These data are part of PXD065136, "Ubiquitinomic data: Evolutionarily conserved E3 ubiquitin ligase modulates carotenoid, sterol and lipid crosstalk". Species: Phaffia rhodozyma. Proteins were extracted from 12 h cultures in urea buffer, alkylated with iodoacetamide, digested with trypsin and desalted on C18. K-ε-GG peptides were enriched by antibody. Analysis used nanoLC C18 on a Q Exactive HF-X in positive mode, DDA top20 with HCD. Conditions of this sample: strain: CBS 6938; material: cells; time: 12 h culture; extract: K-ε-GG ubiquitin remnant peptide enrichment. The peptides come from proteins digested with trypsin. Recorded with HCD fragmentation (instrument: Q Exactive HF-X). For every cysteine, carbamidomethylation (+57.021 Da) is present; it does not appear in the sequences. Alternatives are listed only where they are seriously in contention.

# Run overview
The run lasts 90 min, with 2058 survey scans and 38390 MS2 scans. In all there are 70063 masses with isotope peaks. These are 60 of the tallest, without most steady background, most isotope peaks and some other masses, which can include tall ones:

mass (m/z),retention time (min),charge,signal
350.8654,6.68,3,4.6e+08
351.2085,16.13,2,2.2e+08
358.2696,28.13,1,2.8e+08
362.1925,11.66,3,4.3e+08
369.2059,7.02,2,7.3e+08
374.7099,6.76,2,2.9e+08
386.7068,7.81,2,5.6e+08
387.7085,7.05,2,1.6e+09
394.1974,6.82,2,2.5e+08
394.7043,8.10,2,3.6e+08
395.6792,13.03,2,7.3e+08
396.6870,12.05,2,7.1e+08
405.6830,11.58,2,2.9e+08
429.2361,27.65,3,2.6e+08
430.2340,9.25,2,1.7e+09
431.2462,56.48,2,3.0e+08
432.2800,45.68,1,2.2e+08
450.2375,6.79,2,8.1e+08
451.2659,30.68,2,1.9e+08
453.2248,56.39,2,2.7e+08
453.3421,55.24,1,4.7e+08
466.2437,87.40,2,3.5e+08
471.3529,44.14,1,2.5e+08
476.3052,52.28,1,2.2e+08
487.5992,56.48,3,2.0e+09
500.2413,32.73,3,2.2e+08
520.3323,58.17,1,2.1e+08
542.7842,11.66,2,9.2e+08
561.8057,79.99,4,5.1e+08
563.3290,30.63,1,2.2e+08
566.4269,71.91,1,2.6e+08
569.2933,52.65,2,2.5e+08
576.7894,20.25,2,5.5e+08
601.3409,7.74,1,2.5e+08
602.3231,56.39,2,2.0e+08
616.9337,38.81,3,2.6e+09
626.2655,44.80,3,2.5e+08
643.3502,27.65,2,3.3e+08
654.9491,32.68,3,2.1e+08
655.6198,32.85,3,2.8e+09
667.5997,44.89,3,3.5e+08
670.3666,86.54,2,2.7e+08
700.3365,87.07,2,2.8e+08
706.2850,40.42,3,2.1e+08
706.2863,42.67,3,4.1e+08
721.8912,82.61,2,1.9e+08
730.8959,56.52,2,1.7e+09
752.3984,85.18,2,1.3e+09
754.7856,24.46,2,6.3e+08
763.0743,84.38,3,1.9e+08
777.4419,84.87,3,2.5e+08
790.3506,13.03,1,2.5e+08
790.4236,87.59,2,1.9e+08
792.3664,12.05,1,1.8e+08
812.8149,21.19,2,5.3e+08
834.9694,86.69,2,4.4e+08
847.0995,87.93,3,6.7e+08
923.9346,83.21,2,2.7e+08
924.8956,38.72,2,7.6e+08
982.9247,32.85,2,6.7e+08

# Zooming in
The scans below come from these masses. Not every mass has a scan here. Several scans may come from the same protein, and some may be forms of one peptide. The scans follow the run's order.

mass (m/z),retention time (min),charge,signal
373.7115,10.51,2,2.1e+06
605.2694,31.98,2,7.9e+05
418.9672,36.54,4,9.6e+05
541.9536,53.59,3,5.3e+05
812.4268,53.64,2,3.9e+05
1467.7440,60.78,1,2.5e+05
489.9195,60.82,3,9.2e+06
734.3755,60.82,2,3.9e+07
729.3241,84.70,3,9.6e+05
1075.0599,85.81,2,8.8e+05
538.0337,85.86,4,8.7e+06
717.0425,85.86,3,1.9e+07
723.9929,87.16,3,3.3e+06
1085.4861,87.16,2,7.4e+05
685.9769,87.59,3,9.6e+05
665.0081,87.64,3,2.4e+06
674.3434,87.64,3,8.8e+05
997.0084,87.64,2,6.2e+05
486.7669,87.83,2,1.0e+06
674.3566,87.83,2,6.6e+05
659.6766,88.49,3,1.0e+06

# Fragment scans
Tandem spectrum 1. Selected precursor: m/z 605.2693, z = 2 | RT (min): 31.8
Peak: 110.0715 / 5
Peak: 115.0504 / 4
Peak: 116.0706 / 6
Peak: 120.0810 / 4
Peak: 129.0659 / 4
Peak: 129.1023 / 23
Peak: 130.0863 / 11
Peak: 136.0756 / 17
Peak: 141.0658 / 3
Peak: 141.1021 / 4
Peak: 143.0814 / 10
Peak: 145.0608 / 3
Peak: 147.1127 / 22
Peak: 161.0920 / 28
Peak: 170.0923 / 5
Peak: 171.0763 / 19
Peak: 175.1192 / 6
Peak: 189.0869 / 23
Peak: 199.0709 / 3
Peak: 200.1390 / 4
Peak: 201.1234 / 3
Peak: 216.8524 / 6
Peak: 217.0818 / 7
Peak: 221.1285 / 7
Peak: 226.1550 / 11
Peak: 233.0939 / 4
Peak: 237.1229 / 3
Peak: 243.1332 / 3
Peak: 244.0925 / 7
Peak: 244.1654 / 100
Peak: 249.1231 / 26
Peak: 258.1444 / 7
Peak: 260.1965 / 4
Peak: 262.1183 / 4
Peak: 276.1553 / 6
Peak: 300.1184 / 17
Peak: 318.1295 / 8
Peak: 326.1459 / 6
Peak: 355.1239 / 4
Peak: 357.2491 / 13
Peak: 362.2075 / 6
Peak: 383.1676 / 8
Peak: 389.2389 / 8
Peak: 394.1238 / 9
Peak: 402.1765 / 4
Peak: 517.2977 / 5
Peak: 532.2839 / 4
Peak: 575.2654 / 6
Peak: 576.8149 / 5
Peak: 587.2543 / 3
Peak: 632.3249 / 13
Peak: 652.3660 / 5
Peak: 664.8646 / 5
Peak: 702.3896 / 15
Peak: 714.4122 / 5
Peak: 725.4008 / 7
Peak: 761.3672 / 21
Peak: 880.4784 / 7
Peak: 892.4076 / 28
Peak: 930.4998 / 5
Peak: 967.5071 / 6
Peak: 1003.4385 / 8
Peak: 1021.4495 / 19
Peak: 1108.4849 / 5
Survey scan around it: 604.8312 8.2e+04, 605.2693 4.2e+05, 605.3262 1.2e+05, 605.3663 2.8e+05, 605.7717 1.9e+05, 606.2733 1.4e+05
Interpretation: TSEMEDQLEK
Chance of being right: 0.99
Also possible: none
Peak identities: 161.0920: a2 | 892.4076: y7 | 189.0869: b2 | 129.1023: y1-H2O | 147.1127: y1 | 761.3672: y6 | 1021.4495: y8 | 171.0763: b2-H2O | 300.1184: b3-H2O | 632.3249: y5 | 130.0863: y1-NH3 | 318.1295: b3 | 1003.4385: y8-H2O | 389.2389: y3 | 258.1444: y2-H2O | 276.1553: y2 | 1108.4849: y9 | 517.2977: y4

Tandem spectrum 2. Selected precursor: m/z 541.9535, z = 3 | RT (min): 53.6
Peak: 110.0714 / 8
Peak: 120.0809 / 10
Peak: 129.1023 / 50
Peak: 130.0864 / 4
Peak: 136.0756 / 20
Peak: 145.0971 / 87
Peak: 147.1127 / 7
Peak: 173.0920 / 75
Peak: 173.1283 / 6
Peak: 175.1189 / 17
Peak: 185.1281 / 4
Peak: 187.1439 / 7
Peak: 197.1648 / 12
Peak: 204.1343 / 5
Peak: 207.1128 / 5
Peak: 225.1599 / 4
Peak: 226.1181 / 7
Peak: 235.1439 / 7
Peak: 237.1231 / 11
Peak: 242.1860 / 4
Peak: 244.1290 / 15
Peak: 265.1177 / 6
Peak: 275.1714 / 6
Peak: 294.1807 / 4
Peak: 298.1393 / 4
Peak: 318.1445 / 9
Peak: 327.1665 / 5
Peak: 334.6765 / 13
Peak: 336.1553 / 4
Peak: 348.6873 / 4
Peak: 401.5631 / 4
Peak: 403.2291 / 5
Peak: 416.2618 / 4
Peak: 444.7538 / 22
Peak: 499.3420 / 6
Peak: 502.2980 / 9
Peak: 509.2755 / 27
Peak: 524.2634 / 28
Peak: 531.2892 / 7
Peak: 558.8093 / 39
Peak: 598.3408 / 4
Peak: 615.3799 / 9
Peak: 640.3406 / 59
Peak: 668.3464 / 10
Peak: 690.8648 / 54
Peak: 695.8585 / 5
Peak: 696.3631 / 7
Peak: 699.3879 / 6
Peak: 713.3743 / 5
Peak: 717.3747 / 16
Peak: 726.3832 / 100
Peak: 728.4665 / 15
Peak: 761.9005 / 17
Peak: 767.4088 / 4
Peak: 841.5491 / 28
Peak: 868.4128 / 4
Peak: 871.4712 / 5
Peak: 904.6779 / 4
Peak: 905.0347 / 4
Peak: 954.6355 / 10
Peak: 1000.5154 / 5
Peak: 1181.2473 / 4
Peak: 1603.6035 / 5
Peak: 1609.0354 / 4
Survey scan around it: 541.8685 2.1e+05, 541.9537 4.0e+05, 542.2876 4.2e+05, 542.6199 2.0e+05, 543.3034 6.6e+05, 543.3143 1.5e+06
Interpretation: TAATYVETATGNIRR
Chance of being right: 0.99
Also possible: none
Peak identities: 726.3832: y13^2 | 145.0971: a2 | 173.0920: b2 | 640.3406: y11^2 | 690.8648: y12^2 | 558.8093: y10^2 | 509.2755: y9^2 | 444.7538: y8^2 | 136.0756: immonium Y | 175.1189: y1 | 761.9005: y14^2 | 717.3747: y13-H2O^2 | 244.1290: b3 | 237.1231: int(TY-CO) | 318.1445: int(ATY-H2O) | 226.1181: b3-H2O | 265.1177: int(TY) | 699.3879: y6-NH3 | 871.4712: y8-NH3 | 327.1665: b4-H2O | 1000.5154: y9-NH3 | 598.3408: y5-NH3 | 336.1553: int(ATY)
Looks chimeric with: KIILLVQAGK [z=2] - 147.1127: y1 | 204.1343: y2 | 242.1860: b2 | 275.1714: y3 | 403.2291: y4 | 502.2980: y5 | 615.3799: y6 | 728.4665: y7 | 841.5491: y8 | 954.6355: y9

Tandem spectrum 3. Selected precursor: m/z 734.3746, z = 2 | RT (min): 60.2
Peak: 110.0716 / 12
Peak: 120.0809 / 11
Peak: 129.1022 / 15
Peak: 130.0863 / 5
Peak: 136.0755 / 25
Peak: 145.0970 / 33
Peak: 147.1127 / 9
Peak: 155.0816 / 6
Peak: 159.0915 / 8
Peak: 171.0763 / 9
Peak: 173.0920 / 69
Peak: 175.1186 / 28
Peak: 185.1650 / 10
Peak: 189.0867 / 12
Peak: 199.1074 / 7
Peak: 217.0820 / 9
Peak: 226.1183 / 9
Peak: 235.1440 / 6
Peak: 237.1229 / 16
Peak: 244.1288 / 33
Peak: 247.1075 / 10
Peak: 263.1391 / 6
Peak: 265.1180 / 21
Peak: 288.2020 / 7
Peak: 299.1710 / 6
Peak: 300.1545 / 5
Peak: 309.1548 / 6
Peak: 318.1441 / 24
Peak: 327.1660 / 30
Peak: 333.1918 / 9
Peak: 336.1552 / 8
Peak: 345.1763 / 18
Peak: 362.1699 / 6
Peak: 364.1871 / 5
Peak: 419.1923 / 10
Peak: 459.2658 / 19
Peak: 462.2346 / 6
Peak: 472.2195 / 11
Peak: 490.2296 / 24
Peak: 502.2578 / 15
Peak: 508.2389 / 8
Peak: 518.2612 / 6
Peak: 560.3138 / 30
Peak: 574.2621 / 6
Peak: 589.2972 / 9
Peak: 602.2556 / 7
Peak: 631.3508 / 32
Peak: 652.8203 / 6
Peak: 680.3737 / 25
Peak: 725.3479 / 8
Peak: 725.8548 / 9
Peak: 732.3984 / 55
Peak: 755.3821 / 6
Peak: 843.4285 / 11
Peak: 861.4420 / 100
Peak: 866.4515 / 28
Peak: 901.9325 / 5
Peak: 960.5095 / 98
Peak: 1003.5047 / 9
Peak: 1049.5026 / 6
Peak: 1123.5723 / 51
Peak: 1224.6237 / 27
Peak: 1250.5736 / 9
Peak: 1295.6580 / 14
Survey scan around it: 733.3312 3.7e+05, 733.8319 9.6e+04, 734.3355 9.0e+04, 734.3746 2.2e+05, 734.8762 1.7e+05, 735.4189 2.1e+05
Against scan 2, this peptide measures about 156.10 Da lighter. Shared peaks include scan 2's b2, b3 and y1.
Interpretation: TAATYVETATGNIR
Chance of being right: 0.99
Also possible: none
Peak identities: 861.4420: y8 | 960.5095: y9 | 173.0920: b2 | 732.3984: y7 | 1123.5723: y10 | 244.1288: b3 | 145.0970: a2 | 631.3508: y6 | 327.1660: b4-H2O | 560.3138: y5 | 175.1186: y1 | 1224.6237: y11 | 136.0755: immonium Y | 490.2296: b5-H2O | 318.1441: int(ATY-H2O) | 265.1180: int(TY) | 459.2658: y4 | 345.1763: b4 | 237.1229: int(TY-CO) | 1295.6580: y12 | 843.4285: y8-H2O | 247.1075: int(TY-H2O) | 725.8548: prec-NH3^2 | 589.2972: b6-H2O | 226.1183: b3-H2O | 336.1552: int(ATY) | 508.2389: b5 | 288.2020: y2 | 263.1391: int(YV) | 235.1440: int(YV-CO) | 155.0816: b2-H2O | 364.1871: int(TYV)

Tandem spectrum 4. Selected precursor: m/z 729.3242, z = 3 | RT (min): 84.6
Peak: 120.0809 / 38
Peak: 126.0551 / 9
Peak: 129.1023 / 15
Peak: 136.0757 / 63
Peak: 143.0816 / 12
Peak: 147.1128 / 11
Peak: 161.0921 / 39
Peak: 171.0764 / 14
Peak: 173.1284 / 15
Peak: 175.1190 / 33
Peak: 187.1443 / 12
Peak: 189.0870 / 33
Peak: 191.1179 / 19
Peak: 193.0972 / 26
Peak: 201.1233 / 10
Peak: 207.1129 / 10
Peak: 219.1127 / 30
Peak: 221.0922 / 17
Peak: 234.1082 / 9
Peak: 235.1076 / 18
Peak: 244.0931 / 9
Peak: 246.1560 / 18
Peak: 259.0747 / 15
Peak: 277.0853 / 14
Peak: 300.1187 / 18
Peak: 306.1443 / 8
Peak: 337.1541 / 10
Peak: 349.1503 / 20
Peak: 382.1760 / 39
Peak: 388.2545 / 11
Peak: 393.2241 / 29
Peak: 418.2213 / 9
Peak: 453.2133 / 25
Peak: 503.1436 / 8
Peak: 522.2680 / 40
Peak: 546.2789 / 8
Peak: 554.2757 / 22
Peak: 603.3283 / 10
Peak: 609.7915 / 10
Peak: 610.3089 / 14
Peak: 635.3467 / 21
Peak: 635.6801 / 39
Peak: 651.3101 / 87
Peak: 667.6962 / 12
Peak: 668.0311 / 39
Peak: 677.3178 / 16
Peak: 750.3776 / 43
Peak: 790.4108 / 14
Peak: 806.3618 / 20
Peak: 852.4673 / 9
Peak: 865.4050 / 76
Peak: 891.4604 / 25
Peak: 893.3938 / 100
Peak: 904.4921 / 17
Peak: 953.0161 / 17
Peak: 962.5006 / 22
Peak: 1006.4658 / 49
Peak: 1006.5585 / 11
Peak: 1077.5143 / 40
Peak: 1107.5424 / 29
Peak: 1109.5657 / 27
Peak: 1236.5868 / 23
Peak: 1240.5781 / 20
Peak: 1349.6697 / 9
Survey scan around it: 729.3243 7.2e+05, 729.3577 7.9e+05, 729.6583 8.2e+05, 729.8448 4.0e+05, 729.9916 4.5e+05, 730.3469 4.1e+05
Interpretation: TSEM[Oxidation]EDQLEK[GG]DVEEFAR
Chance of being right: 0.99
Also possible: none
Peak identities: 651.3101: y5 | 865.4050: y7 | 750.3776: y6 | 522.2680: y4 | 161.0921: a2 | 120.0809: immonium F | 175.1190: y1 | 189.0870: b2 | 1107.5424: y8 | 393.2241: y3 | 1236.5868: y9 | 554.2757: y8^2 | 300.1187: b3-H2O | 246.1560: y2 | 171.0764: b2-H2O | 609.7915: y9-H2O^2 | 1349.6697: y10
Looks chimeric with: GYQFATCLEGALK [z=2] - 147.1128: y1 | 221.0922: b2 | 349.1503: b3 | 388.2545: y4 | 790.4108: y7 | 891.4604: y8 | 962.5006: y9 | 1109.5657: y10

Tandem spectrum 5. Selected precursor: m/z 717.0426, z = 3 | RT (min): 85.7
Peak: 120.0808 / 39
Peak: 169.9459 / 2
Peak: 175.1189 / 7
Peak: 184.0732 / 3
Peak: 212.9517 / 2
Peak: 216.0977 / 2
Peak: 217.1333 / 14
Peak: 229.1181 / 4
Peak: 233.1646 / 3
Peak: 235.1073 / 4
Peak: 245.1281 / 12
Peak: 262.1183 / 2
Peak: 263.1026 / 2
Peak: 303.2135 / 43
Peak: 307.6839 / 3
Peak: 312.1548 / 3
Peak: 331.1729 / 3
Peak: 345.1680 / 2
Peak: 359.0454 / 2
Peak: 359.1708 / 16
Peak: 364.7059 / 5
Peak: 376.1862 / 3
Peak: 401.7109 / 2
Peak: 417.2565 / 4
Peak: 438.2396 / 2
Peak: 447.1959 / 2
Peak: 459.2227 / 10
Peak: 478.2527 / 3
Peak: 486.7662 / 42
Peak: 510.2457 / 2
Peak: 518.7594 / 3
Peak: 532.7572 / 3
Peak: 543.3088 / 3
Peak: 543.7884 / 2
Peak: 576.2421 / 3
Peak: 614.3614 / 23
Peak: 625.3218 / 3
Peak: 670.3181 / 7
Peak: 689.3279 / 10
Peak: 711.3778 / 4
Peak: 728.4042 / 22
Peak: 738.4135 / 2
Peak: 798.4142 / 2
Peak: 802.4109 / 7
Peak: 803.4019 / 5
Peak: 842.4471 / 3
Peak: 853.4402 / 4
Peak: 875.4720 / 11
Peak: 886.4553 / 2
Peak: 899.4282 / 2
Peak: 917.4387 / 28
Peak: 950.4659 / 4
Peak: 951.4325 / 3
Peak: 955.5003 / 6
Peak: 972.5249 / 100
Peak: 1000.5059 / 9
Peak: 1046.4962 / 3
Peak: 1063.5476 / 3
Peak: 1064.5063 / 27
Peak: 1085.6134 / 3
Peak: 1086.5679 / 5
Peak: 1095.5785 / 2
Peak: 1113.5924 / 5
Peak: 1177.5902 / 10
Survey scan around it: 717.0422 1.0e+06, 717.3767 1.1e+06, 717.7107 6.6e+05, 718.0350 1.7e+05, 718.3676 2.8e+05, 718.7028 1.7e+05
Interpretation: K[GG]GM[Oxidation]ELLDFIPFNPVDKR
Chance of being right: 0.99
Also possible: none
Peak identities: 972.5249: y8 | 303.2135: y2 | 486.7662: y8^2 | 120.0808: immonium F | 917.4387: b7 | 1064.5063: b8 | 614.3614: y5 | 728.4042: y6 | 359.1708: int(PFN) | 217.1333: int(PF-CO) | 245.1281: int(PF) | 875.4720: y7 | 689.3279: b5 | 1177.5902: b9 | 459.2227: b7^2 | 1000.5059: b8-CH4SO | 175.1189: y1 | 670.3181: int(PFNPVD) | 802.4109: b6 | 955.5003: y8-NH3 | 1113.5924: b9-CH4SO | 364.7059: y6^2 | 229.1181: int(LD) | 853.4402: b7-CH4SO | 235.1073: int(DF-CO) | 478.2527: y8-NH3^2 | 576.2421: b4 | 543.3088: y9^2 | 307.6839: y5^2 | 532.7572: b8^2 | 1085.6134: y9 | 312.1548: int(PVD) | 376.1862: int(LDF) | 1046.4962: b8-H2O | 401.7109: b6^2 | 899.4282: b7-H2O | 263.1026: int(DF) | 345.1680: b5^2 | 438.2396: y7^2 | 738.4135: b6-CH4SO | 262.1183: int(FN)

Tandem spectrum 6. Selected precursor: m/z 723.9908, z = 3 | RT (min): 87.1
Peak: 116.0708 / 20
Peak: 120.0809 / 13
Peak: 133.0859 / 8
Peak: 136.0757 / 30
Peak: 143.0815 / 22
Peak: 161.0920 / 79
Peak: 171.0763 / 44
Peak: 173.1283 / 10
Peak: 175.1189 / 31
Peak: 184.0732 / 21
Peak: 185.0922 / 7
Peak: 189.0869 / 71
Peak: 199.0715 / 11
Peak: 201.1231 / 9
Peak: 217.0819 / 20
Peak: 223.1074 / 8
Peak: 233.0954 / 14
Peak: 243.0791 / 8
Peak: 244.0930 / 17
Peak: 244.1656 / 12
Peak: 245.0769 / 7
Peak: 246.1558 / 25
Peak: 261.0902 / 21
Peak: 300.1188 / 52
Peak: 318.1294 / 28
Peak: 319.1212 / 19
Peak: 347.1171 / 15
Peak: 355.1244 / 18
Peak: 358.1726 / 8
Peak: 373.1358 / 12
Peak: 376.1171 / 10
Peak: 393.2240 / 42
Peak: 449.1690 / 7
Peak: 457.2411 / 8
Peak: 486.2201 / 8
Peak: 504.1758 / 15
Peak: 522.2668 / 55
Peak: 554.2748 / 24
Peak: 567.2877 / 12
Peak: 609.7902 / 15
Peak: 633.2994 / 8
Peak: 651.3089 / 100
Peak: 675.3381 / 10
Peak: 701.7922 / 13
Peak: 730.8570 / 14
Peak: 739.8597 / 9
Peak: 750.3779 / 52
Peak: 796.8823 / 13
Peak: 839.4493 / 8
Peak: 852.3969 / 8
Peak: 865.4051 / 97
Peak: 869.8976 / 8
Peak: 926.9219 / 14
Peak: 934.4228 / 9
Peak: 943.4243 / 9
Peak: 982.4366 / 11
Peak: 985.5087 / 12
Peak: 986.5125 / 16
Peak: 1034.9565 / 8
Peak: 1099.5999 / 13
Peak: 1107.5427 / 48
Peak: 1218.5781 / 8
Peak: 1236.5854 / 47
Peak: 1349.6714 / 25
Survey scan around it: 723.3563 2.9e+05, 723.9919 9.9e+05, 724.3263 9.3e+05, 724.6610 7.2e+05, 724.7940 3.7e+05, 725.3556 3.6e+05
Against scan 4, this peptide measures about 16.00 Da lighter. The peaks in common include scan 4's y4, y5, y6, y7, y8, y8^2, y9 and y10.
Interpretation: TSEMEDQLEK[GG]DVEEFAR
Chance of being right: 0.99
Also possible: none
Peak identities: 651.3089: y5 | 865.4051: y7 | 161.0920: a2 | 189.0869: b2 | 522.2668: y4 | 300.1188: b3-H2O | 750.3779: y6 | 1107.5427: y8 | 1236.5854: y9 | 171.0763: b2-H2O | 393.2240: y3 | 175.1189: y1 | 318.1294: b3 | 1349.6714: y10 | 246.1558: y2 | 554.2748: y8^2 | 261.0902: int(EM) | 217.0819: int(SE) | 355.1244: int(EDQ-H2O) | 244.0930: int(DQ) | 504.1758: int(MEDQ) | 609.7902: y9-H2O^2 | 926.9219: y14^2 | 730.8570: y11-NH3^2 | 233.0954: int(EM-CO) | 701.7922: b11-H2O^2 | 796.8823: y12^2 | 120.0809: immonium F | 373.1358: int(EDQ) | 982.4366: y15-H2O^2 | 199.0715: int(SE-H2O) | 376.1171: int(MED) | 675.3381: y10^2 | 486.2201: int(EDQL) | 358.1726: int(K[GG]D) | 243.0791: int(EM-H2O) | 1034.9565: y16^2 | 457.2411: int(K[GG]DV) | 1218.5781: y9-H2O | 633.2994: y5-H2O | 852.3969: y13-H2O^2 | 449.1690: b4 | 245.0769: int(ED)

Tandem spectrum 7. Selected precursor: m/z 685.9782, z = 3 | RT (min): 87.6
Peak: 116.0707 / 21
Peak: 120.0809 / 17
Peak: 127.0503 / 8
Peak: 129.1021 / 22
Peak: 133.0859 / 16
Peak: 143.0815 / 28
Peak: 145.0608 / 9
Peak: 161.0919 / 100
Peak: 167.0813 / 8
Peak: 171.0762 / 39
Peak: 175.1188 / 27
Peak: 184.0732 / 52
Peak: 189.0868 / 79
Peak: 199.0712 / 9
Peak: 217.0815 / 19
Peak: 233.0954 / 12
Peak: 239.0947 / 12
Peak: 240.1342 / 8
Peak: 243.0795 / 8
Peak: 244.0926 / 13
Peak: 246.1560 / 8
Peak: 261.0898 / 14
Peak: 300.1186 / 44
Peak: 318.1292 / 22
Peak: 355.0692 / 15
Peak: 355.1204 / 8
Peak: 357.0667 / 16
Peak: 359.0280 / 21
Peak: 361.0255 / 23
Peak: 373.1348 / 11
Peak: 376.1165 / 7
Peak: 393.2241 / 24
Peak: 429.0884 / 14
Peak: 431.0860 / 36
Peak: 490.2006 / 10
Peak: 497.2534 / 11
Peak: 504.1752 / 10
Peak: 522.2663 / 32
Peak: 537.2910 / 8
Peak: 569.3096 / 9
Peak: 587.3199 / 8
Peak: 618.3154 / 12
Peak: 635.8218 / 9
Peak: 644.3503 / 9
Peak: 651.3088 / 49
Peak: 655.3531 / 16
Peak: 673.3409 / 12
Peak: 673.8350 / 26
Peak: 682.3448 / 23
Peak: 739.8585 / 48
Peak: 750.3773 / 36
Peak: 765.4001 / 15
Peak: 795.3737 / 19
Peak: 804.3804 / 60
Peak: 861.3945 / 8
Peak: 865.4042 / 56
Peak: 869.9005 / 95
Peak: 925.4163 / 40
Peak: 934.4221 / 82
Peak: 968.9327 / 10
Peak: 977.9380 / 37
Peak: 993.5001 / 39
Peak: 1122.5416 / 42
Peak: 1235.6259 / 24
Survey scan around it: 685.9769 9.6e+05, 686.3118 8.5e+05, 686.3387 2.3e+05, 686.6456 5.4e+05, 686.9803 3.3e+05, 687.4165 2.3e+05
Against scan 6, the neutral mass is about 114.04 Da lighter. The peaks in common include scan 6's b3, y1, y2, y3, y4, y5, y6 and y7. Shifted by that mass, divided by the ion's charge: scan 6's y8 to 993.5001, y8^2 to 497.2534, y9 to 1122.5416, y10 to 1235.6259, y10^2 to 618.3154.
Interpretation: TSEMEDQLEKDVEEFAR
Chance of being right: 0.99
Also possible: none
Peak identities: 161.0919: a2 | 869.9005: y14^2 | 934.4221: y15^2 | 189.0868: b2 | 804.3804: y13^2 | 865.4042: y7 | 651.3088: y5 | 739.8585: y12^2 | 300.1186: b3-H2O | 1122.5416: y9 | 925.4163: y15-H2O^2 | 993.5001: y8 | 171.0762: b2-H2O | 977.9380: y16^2 | 750.3773: y6 | 522.2663: y4 | 175.1188: y1 | 673.8350: y11-NH3^2 | 393.2241: y3 | 1235.6259: y10 | 682.3448: y11^2 | 318.1292: b3 | 795.3737: y13-H2O^2 | 217.0815: int(SE) | 120.0809: immonium F | 261.0898: int(EM) | 244.0926: int(DQ) | 673.3409: y11-H2O^2 | 233.0954: int(EM-CO) | 618.3154: y10^2 | 373.1348: int(EDQ) | 497.2534: y8^2 | 504.1752: int(MEDQ) | 968.9327: y16-H2O^2 | 199.0712: int(SE-H2O) | 246.1560: y2 | 861.3945: y14-NH3^2 | 243.0795: int(EM-H2O) | 376.1165: int(MED)

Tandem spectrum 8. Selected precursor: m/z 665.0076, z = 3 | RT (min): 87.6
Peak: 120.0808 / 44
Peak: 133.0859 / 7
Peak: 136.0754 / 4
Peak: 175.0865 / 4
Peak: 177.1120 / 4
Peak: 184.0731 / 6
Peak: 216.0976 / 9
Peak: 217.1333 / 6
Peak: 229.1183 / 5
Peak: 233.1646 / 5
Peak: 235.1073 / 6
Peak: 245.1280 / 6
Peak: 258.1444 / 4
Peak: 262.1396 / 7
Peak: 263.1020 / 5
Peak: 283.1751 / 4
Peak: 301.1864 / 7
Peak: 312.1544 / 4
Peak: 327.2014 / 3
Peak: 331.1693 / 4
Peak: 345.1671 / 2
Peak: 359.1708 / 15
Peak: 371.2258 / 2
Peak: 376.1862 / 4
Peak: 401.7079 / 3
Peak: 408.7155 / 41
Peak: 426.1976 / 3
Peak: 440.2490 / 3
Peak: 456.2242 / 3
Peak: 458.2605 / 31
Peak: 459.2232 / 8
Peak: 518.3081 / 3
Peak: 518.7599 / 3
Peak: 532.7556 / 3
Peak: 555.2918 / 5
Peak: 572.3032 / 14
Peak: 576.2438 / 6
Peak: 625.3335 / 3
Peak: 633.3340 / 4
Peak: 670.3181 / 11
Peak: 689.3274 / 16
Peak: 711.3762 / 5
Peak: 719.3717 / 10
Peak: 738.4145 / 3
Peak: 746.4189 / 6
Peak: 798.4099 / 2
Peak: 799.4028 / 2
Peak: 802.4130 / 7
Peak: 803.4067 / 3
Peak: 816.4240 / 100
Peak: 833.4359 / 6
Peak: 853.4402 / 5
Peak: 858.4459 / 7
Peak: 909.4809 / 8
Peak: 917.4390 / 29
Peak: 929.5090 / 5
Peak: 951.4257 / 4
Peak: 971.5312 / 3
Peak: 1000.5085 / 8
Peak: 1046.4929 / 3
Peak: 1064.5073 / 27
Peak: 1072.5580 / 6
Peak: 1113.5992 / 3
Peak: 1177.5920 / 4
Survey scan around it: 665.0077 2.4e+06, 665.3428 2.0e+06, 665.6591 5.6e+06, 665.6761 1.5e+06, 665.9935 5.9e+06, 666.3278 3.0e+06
Compared with scan 5, the neutral mass is about 156.11 Da lighter. Recurring here: scan 5's b5^2, b6, b6^2, b7, b7^2, b8, b8^2 and b9. Shifted by that mass, divided by the ion's charge: scan 5's y5 to 458.2605 (y4 here), y6 to 572.3032 (y5 here), y7 to 719.3717 (y6 here), y8 to 816.4240 (y7 here), y8^2 to 408.7155 (y7^2 here).
Interpretation: K[GG]GM[Oxidation]ELLDFIPFNPVDK
Chance of being right: 0.99
Also possible: none
Peak identities: 816.4240: y7 | 120.0808: immonium F | 408.7155: y7^2 | 458.2605: y4 | 917.4390: b7 | 1064.5073: b8 | 689.3274: b5 | 359.1708: int(PFN) | 572.3032: y5 | 670.3181: int(PFNPVD) | 719.3717: y6 | 1000.5085: b8-CH4SO | 459.2232: b7^2 | 802.4130: b6 | 262.1396: y2 | 217.1333: int(PF-CO) | 576.2438: b4 | 245.1280: int(PF) | 235.1073: int(DF-CO) | 555.2918: int(PFNPV) | 929.5090: y8 | 229.1183: int(LD) | 263.1020: int(DF) | 853.4402: b7-CH4SO | 1177.5920: b9 | 376.1862: int(LDF) | 312.1544: int(PVD) | 426.1976: int(NPVD) | 738.4145: b6-CH4SO | 456.2242: int(PFNP) | 440.2490: y4-H2O | 1113.5992: b9-CH4SO | 1046.4929: b8-H2O | 532.7556: b8^2 | 625.3335: b5-CH4SO | 401.7079: b6^2 | 798.4099: y7-H2O | 345.1671: b5^2 | 799.4028: y7-NH3
Looks chimeric with: TNMVDYAQTLFSSVHPGK [z=3] - 216.0976: b2 | 301.1864: y3 | 711.3762: y7 | 858.4459: y8 | 971.5312: y9

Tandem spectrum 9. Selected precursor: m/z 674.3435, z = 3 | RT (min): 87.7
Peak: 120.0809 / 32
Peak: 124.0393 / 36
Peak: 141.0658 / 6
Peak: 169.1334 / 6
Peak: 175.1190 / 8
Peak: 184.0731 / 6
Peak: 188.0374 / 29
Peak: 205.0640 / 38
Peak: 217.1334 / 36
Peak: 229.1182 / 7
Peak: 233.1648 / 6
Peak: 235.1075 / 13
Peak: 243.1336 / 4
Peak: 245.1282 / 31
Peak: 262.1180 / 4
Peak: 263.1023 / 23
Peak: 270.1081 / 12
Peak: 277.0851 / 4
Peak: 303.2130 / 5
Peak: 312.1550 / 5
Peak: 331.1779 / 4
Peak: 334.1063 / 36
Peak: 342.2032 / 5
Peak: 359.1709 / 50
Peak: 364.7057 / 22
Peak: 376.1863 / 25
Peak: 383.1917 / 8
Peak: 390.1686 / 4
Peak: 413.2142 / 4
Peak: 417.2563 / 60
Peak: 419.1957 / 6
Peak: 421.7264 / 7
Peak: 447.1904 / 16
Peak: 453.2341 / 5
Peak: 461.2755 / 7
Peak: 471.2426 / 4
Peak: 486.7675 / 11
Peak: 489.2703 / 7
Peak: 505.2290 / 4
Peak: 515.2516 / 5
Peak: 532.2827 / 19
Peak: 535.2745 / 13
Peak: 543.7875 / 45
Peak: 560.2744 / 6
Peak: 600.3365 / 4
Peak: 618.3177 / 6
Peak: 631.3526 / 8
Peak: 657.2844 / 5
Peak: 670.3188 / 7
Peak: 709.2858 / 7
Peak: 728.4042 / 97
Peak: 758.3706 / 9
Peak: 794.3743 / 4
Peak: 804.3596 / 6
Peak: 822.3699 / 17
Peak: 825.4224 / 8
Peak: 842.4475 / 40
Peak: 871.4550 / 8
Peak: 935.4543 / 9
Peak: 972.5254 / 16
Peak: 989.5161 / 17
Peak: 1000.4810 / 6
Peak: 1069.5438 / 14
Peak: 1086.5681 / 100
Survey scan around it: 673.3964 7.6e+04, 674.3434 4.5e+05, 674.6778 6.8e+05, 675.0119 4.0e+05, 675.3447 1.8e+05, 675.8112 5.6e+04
Interpretation: GM[Oxidation]ELLDFIPFNPVDK[GG]R
Chance of being right: 0.99
Also possible: none
Peak identities: 1086.5681: y8 | 728.4042: y5 | 417.2563: y2 | 359.1709: int(PFN) | 543.7875: y8^2 | 842.4475: y6 | 205.0640: b2 | 217.1334: int(PF-CO) | 334.1063: b3 | 120.0809: immonium F | 245.1282: int(PF) | 376.1863: int(LDF) | 263.1023: int(DF) | 364.7057: y5^2 | 532.2827: y3 | 822.3699: b7 | 989.5161: y7 | 447.1904: b4 | 1069.5438: y8-NH3 | 235.1075: int(DF-CO) | 535.2745: y8-NH3^2 | 270.1081: b3-CH4SO | 758.3706: b7-CH4SO | 935.4543: b8 | 631.3526: y4 | 871.4550: b8-CH4SO | 825.4224: y6-NH3 | 175.1190: y1 | 383.1917: b4-CH4SO | 421.7264: y6^2 | 670.3188: int(PFNPVD) | 489.2703: int(LLDF) | 229.1182: int(LD) | 804.3596: b7-H2O | 560.2744: b5 | 419.1957: a4 | 141.0658: b2-CH4SO | 342.2032: int(LLD) | 657.2844: b6-H2O | 515.2516: y3-NH3 | 312.1550: int(PVD) | 413.2142: y6-NH3^2 | 243.1336: int(EL) | 277.0851: int(M[Oxidation]E) | 471.2426: int(ELLD) | 390.1686: int(M[Oxidation]EL) | 262.1180: int(FN) | 794.3743: a7

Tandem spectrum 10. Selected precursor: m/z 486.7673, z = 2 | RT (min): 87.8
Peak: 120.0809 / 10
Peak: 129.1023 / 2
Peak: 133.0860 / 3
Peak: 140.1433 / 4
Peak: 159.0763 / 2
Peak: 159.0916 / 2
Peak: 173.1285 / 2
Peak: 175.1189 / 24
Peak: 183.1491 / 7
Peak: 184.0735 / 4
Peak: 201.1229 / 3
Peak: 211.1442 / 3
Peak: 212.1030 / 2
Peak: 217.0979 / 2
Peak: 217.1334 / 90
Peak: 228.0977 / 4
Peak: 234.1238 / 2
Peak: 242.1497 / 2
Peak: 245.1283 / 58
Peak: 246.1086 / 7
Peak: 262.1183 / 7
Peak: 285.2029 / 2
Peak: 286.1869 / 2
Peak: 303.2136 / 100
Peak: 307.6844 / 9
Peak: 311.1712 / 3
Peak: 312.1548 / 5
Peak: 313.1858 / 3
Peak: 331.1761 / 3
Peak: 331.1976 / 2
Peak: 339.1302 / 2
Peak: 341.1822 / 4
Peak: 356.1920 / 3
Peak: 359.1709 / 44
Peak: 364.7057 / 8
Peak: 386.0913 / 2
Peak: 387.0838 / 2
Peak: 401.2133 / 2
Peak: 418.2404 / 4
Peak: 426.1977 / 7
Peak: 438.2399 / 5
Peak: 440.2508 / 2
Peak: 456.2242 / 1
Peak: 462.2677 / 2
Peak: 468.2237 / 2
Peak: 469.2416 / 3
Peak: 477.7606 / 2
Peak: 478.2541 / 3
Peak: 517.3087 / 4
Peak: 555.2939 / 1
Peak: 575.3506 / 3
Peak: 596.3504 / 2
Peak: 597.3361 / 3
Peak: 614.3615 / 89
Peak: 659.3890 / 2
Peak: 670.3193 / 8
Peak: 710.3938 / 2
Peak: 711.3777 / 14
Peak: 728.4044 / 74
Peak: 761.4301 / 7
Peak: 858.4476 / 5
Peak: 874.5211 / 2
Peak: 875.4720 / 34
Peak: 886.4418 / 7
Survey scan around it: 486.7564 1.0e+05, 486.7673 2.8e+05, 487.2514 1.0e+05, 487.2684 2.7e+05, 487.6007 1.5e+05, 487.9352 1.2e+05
Against scan 5, this peptide measures about 1176.59 Da lighter. The peaks in common include scan 5's y1, y2, y5, y5^2, y6, y6^2, y7 and y7^2.
Interpretation: PFNPVDKR
Chance of being right: 0.99
Also possible: none
Peak identities: 303.2136: y2 | 217.1334: a2 | 614.3615: y5 | 728.4044: y6 | 245.1283: b2 | 359.1709: b3 | 875.4720: y7 | 175.1189: y1 | 711.3777: y6-NH3 | 120.0809: immonium F | 307.6844: y5^2 | 364.7057: y6^2 | 670.3193: b6 | 262.1183: int(FN) | 426.1977: int(NPVD) | 312.1548: int(PVD) | 858.4476: y7-NH3 | 438.2399: y7^2 | 418.2404: y3 | 517.3087: y4 | 356.1920: y6-NH3^2 | 478.2541: prec-NH3^2 | 311.1712: int(NPV) | 331.1761: a3 | 597.3361: y5-NH3 | 286.1869: y2-NH3 | 710.3938: y6-H2O | 212.1030: int(NP) | 401.2133: y3-NH3 | 440.2508: int(PVDK) | 285.2029: y2-H2O | 596.3504: y5-H2O | 477.7606: prec-H2O^2 | 234.1238: int(FN-CO) | 555.2939: b5 | 456.2242: b4

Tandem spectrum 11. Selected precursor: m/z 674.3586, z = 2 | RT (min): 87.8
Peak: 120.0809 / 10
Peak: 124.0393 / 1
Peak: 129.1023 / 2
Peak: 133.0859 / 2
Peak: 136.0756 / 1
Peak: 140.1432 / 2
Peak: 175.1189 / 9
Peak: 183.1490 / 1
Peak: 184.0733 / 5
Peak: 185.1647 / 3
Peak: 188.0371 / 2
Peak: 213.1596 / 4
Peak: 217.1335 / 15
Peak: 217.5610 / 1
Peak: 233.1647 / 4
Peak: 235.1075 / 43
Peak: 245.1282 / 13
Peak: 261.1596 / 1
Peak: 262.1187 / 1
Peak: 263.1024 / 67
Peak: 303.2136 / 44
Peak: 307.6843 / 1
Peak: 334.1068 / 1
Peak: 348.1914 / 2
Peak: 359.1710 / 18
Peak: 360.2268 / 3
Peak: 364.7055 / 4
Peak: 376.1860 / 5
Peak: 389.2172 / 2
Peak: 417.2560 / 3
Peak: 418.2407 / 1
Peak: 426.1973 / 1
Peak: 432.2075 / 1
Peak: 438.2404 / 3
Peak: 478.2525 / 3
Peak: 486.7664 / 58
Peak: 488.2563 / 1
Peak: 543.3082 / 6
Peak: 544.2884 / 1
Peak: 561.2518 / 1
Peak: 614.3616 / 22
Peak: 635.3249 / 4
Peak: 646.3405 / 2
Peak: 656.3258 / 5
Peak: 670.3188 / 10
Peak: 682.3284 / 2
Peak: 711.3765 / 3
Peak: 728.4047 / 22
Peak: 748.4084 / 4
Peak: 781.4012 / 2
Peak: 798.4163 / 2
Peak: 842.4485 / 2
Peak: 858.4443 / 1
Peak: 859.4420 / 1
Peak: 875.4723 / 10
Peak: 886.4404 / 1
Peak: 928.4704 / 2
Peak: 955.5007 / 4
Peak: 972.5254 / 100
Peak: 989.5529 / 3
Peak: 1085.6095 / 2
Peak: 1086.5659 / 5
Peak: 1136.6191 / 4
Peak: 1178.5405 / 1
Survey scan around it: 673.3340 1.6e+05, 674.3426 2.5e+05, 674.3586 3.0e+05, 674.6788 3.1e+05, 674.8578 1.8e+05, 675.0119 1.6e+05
Relative to scan 10, the neutral mass is about 375.18 Da heavier. The two peak together, so the shorter may have broken off the longer in the ion source. The peaks in common include scan 10's y2, y3, y5, y5^2, y6, y6^2, y7 and y7^2.
Interpretation: DFIPFNPVDKR
Chance of being right: 0.99
Also possible: none
Peak identities: 972.5254: y8 | 263.1024: b2 | 486.7664: y8^2 | 303.2136: y2 | 235.1075: a2 | 614.3616: y5 | 728.4047: y6 | 359.1710: int(PFN) | 217.1335: int(PF-CO) | 245.1282: int(PF) | 875.4723: y7 | 670.3188: int(PFNPVD) | 120.0809: immonium F | 175.1189: y1 | 543.3082: y9^2 | 376.1860: b3 | 955.5007: y8-NH3 | 364.7055: y6^2 | 233.1647: int(FI-CO) | 478.2525: y8-NH3^2 | 711.3765: y6-NH3 | 438.2404: y7^2 | 1085.6095: y9 | 348.1914: a3 | 426.1973: int(NPVD) | 307.6843: y5^2 | 261.1596: int(FI) | 859.4420: y7-NH3 iso1 | 858.4443: y7-NH3 | 418.2407: y3 | 262.1187: int(FN)

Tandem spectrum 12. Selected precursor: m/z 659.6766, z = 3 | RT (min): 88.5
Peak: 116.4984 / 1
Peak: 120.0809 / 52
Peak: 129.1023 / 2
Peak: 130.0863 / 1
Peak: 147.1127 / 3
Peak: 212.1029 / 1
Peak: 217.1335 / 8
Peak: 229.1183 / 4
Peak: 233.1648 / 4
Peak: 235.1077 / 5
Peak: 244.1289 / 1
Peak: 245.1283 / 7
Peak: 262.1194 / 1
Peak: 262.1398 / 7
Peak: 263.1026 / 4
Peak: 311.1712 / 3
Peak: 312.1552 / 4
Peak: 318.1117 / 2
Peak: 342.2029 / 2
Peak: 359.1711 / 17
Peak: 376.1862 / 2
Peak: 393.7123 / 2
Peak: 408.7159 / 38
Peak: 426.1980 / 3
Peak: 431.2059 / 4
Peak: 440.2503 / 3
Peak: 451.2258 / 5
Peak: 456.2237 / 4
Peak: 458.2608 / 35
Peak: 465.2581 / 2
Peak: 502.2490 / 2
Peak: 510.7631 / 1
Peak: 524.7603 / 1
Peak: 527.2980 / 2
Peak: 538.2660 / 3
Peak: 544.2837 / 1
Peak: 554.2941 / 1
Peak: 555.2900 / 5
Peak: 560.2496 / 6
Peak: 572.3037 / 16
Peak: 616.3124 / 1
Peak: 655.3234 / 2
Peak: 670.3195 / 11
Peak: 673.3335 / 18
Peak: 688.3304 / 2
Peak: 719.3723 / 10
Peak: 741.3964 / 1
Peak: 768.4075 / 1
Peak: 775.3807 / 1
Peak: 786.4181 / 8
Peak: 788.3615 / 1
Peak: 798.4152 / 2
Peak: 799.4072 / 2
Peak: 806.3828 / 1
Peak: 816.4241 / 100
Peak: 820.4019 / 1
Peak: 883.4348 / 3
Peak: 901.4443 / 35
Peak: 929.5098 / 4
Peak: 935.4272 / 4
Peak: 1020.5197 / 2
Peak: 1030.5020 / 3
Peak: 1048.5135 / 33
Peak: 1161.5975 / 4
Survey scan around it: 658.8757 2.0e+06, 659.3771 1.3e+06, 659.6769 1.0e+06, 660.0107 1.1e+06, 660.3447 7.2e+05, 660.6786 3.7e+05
Compared with scan 8, this peptide measures about 15.99 Da lighter. Recurring here: that scan's y2, y4, y5, y6, y7, y7^2 and y8. Moved by the same mass, divided by the ion's charge: scan 8's b4 to 560.2496, b5 to 673.3335, b6 to 786.4181, b6^2 to 393.7123, b7 to 901.4443.
Interpretation: K[GG]GMELLDFIPFNPVDK
Chance of being right: 0.99
Also possible: none
Peak identities: 816.4241: y7 | 120.0809: immonium F | 408.7159: y7^2 | 901.4443: b7 | 458.2608: y4 | 1048.5135: b8 | 673.3335: b5 | 359.1711: int(PFN) | 572.3037: y5 | 670.3195: int(PFNPVD) | 719.3723: y6 | 786.4181: b6 | 217.1335: int(PF-CO) | 262.1398: y2 | 245.1283: int(PF) | 560.2496: b4 | 555.2900: int(PFNPV) | 235.1077: int(DF-CO) | 451.2258: b7^2 | 312.1552: int(PVD) | 229.1183: int(LD) | 456.2237: int(PFNP) | 1161.5975: b9 | 431.2059: b3 | 263.1026: int(DF) | 929.5098: y8 | 426.1980: int(NPVD) | 1030.5020: b8-H2O | 883.4348: b7-H2O | 311.1712: int(NPV) | 147.1127: y1 | 440.2503: y4-H2O | 798.4152: y7-H2O | 393.7123: b6^2 | 655.3234: b5-H2O | 342.2029: int(LLD) | 376.1862: int(LDF) | 1020.5197: a8 | 465.2581: y8^2 | 318.1117: int(GME) | 129.1023: y1-H2O | 554.2941: y5-H2O | 524.7603: b8^2 | 130.0863: y1-NH3 | 768.4075: b6-H2O | 262.1194: int(FN) | 212.1029: int(NP) | 244.1289: y2-H2O

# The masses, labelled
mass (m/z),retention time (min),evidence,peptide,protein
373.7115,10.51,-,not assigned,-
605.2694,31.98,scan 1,TSEMEDQLEK,Plasma membrane ATPase (A0A0F7SPR8)
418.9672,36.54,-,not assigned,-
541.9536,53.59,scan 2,TAATYVETATGNIRR,Plasma membrane ATPase (A0A0F7SPR8)
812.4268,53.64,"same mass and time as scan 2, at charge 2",TAATYVETATGNIRR,Plasma membrane ATPase (A0A0F7SPR8)
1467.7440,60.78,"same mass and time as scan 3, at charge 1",TAATYVETATGNIR,Plasma membrane ATPase (A0A0F7SPR8)
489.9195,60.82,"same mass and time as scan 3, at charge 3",TAATYVETATGNIR,Plasma membrane ATPase (A0A0F7SPR8)
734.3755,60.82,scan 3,TAATYVETATGNIR,Plasma membrane ATPase (A0A0F7SPR8)
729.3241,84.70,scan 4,TSEM[Oxidation]EDQLEK[GG]DVEEFAR,Plasma membrane ATPase (A0A0F7SPR8)
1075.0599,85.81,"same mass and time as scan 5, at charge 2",K[GG]GM[Oxidation]ELLDFIPFNPVDKR,Plasma membrane ATPase (A0A0F7SPR8)
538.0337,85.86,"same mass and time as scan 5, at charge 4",K[GG]GM[Oxidation]ELLDFIPFNPVDKR,Plasma membrane ATPase (A0A0F7SPR8)
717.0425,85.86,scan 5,K[GG]GM[Oxidation]ELLDFIPFNPVDKR,Plasma membrane ATPase (A0A0F7SPR8)
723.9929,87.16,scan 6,TSEMEDQLEK[GG]DVEEFAR,Plasma membrane ATPase (A0A0F7SPR8)
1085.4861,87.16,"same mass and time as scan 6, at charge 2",TSEMEDQLEK[GG]DVEEFAR,Plasma membrane ATPase (A0A0F7SPR8)
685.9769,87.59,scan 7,TSEMEDQLEKDVEEFAR,Plasma membrane ATPase (A0A0F7SPR8)
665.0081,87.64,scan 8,K[GG]GM[Oxidation]ELLDFIPFNPVDK,Plasma membrane ATPase (A0A0F7SPR8)
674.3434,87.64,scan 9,GM[Oxidation]ELLDFIPFNPVDK[GG]R,Plasma membrane ATPase (A0A0F7SPR8)
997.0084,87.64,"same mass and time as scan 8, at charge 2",K[GG]GM[Oxidation]ELLDFIPFNPVDK,Plasma membrane ATPase (A0A0F7SPR8)
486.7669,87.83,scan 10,PFNPVDKR,Plasma membrane ATPase (A0A0F7SPR8)
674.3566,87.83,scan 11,DFIPFNPVDKR,Plasma membrane ATPase (A0A0F7SPR8)
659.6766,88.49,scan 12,K[GG]GMELLDFIPFNPVDK,Plasma membrane ATPase (A0A0F7SPR8)

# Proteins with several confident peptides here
- Scans 1, 2, 3, 4, 5, 6, 7, 8, 9, 10, 11 and 12: 9 peptides of Plasma membrane ATPase (A0A0F7SPR8, Phaffia rhodozyma). These scans cover residues 436-467 and 485-501 of its 981 residues.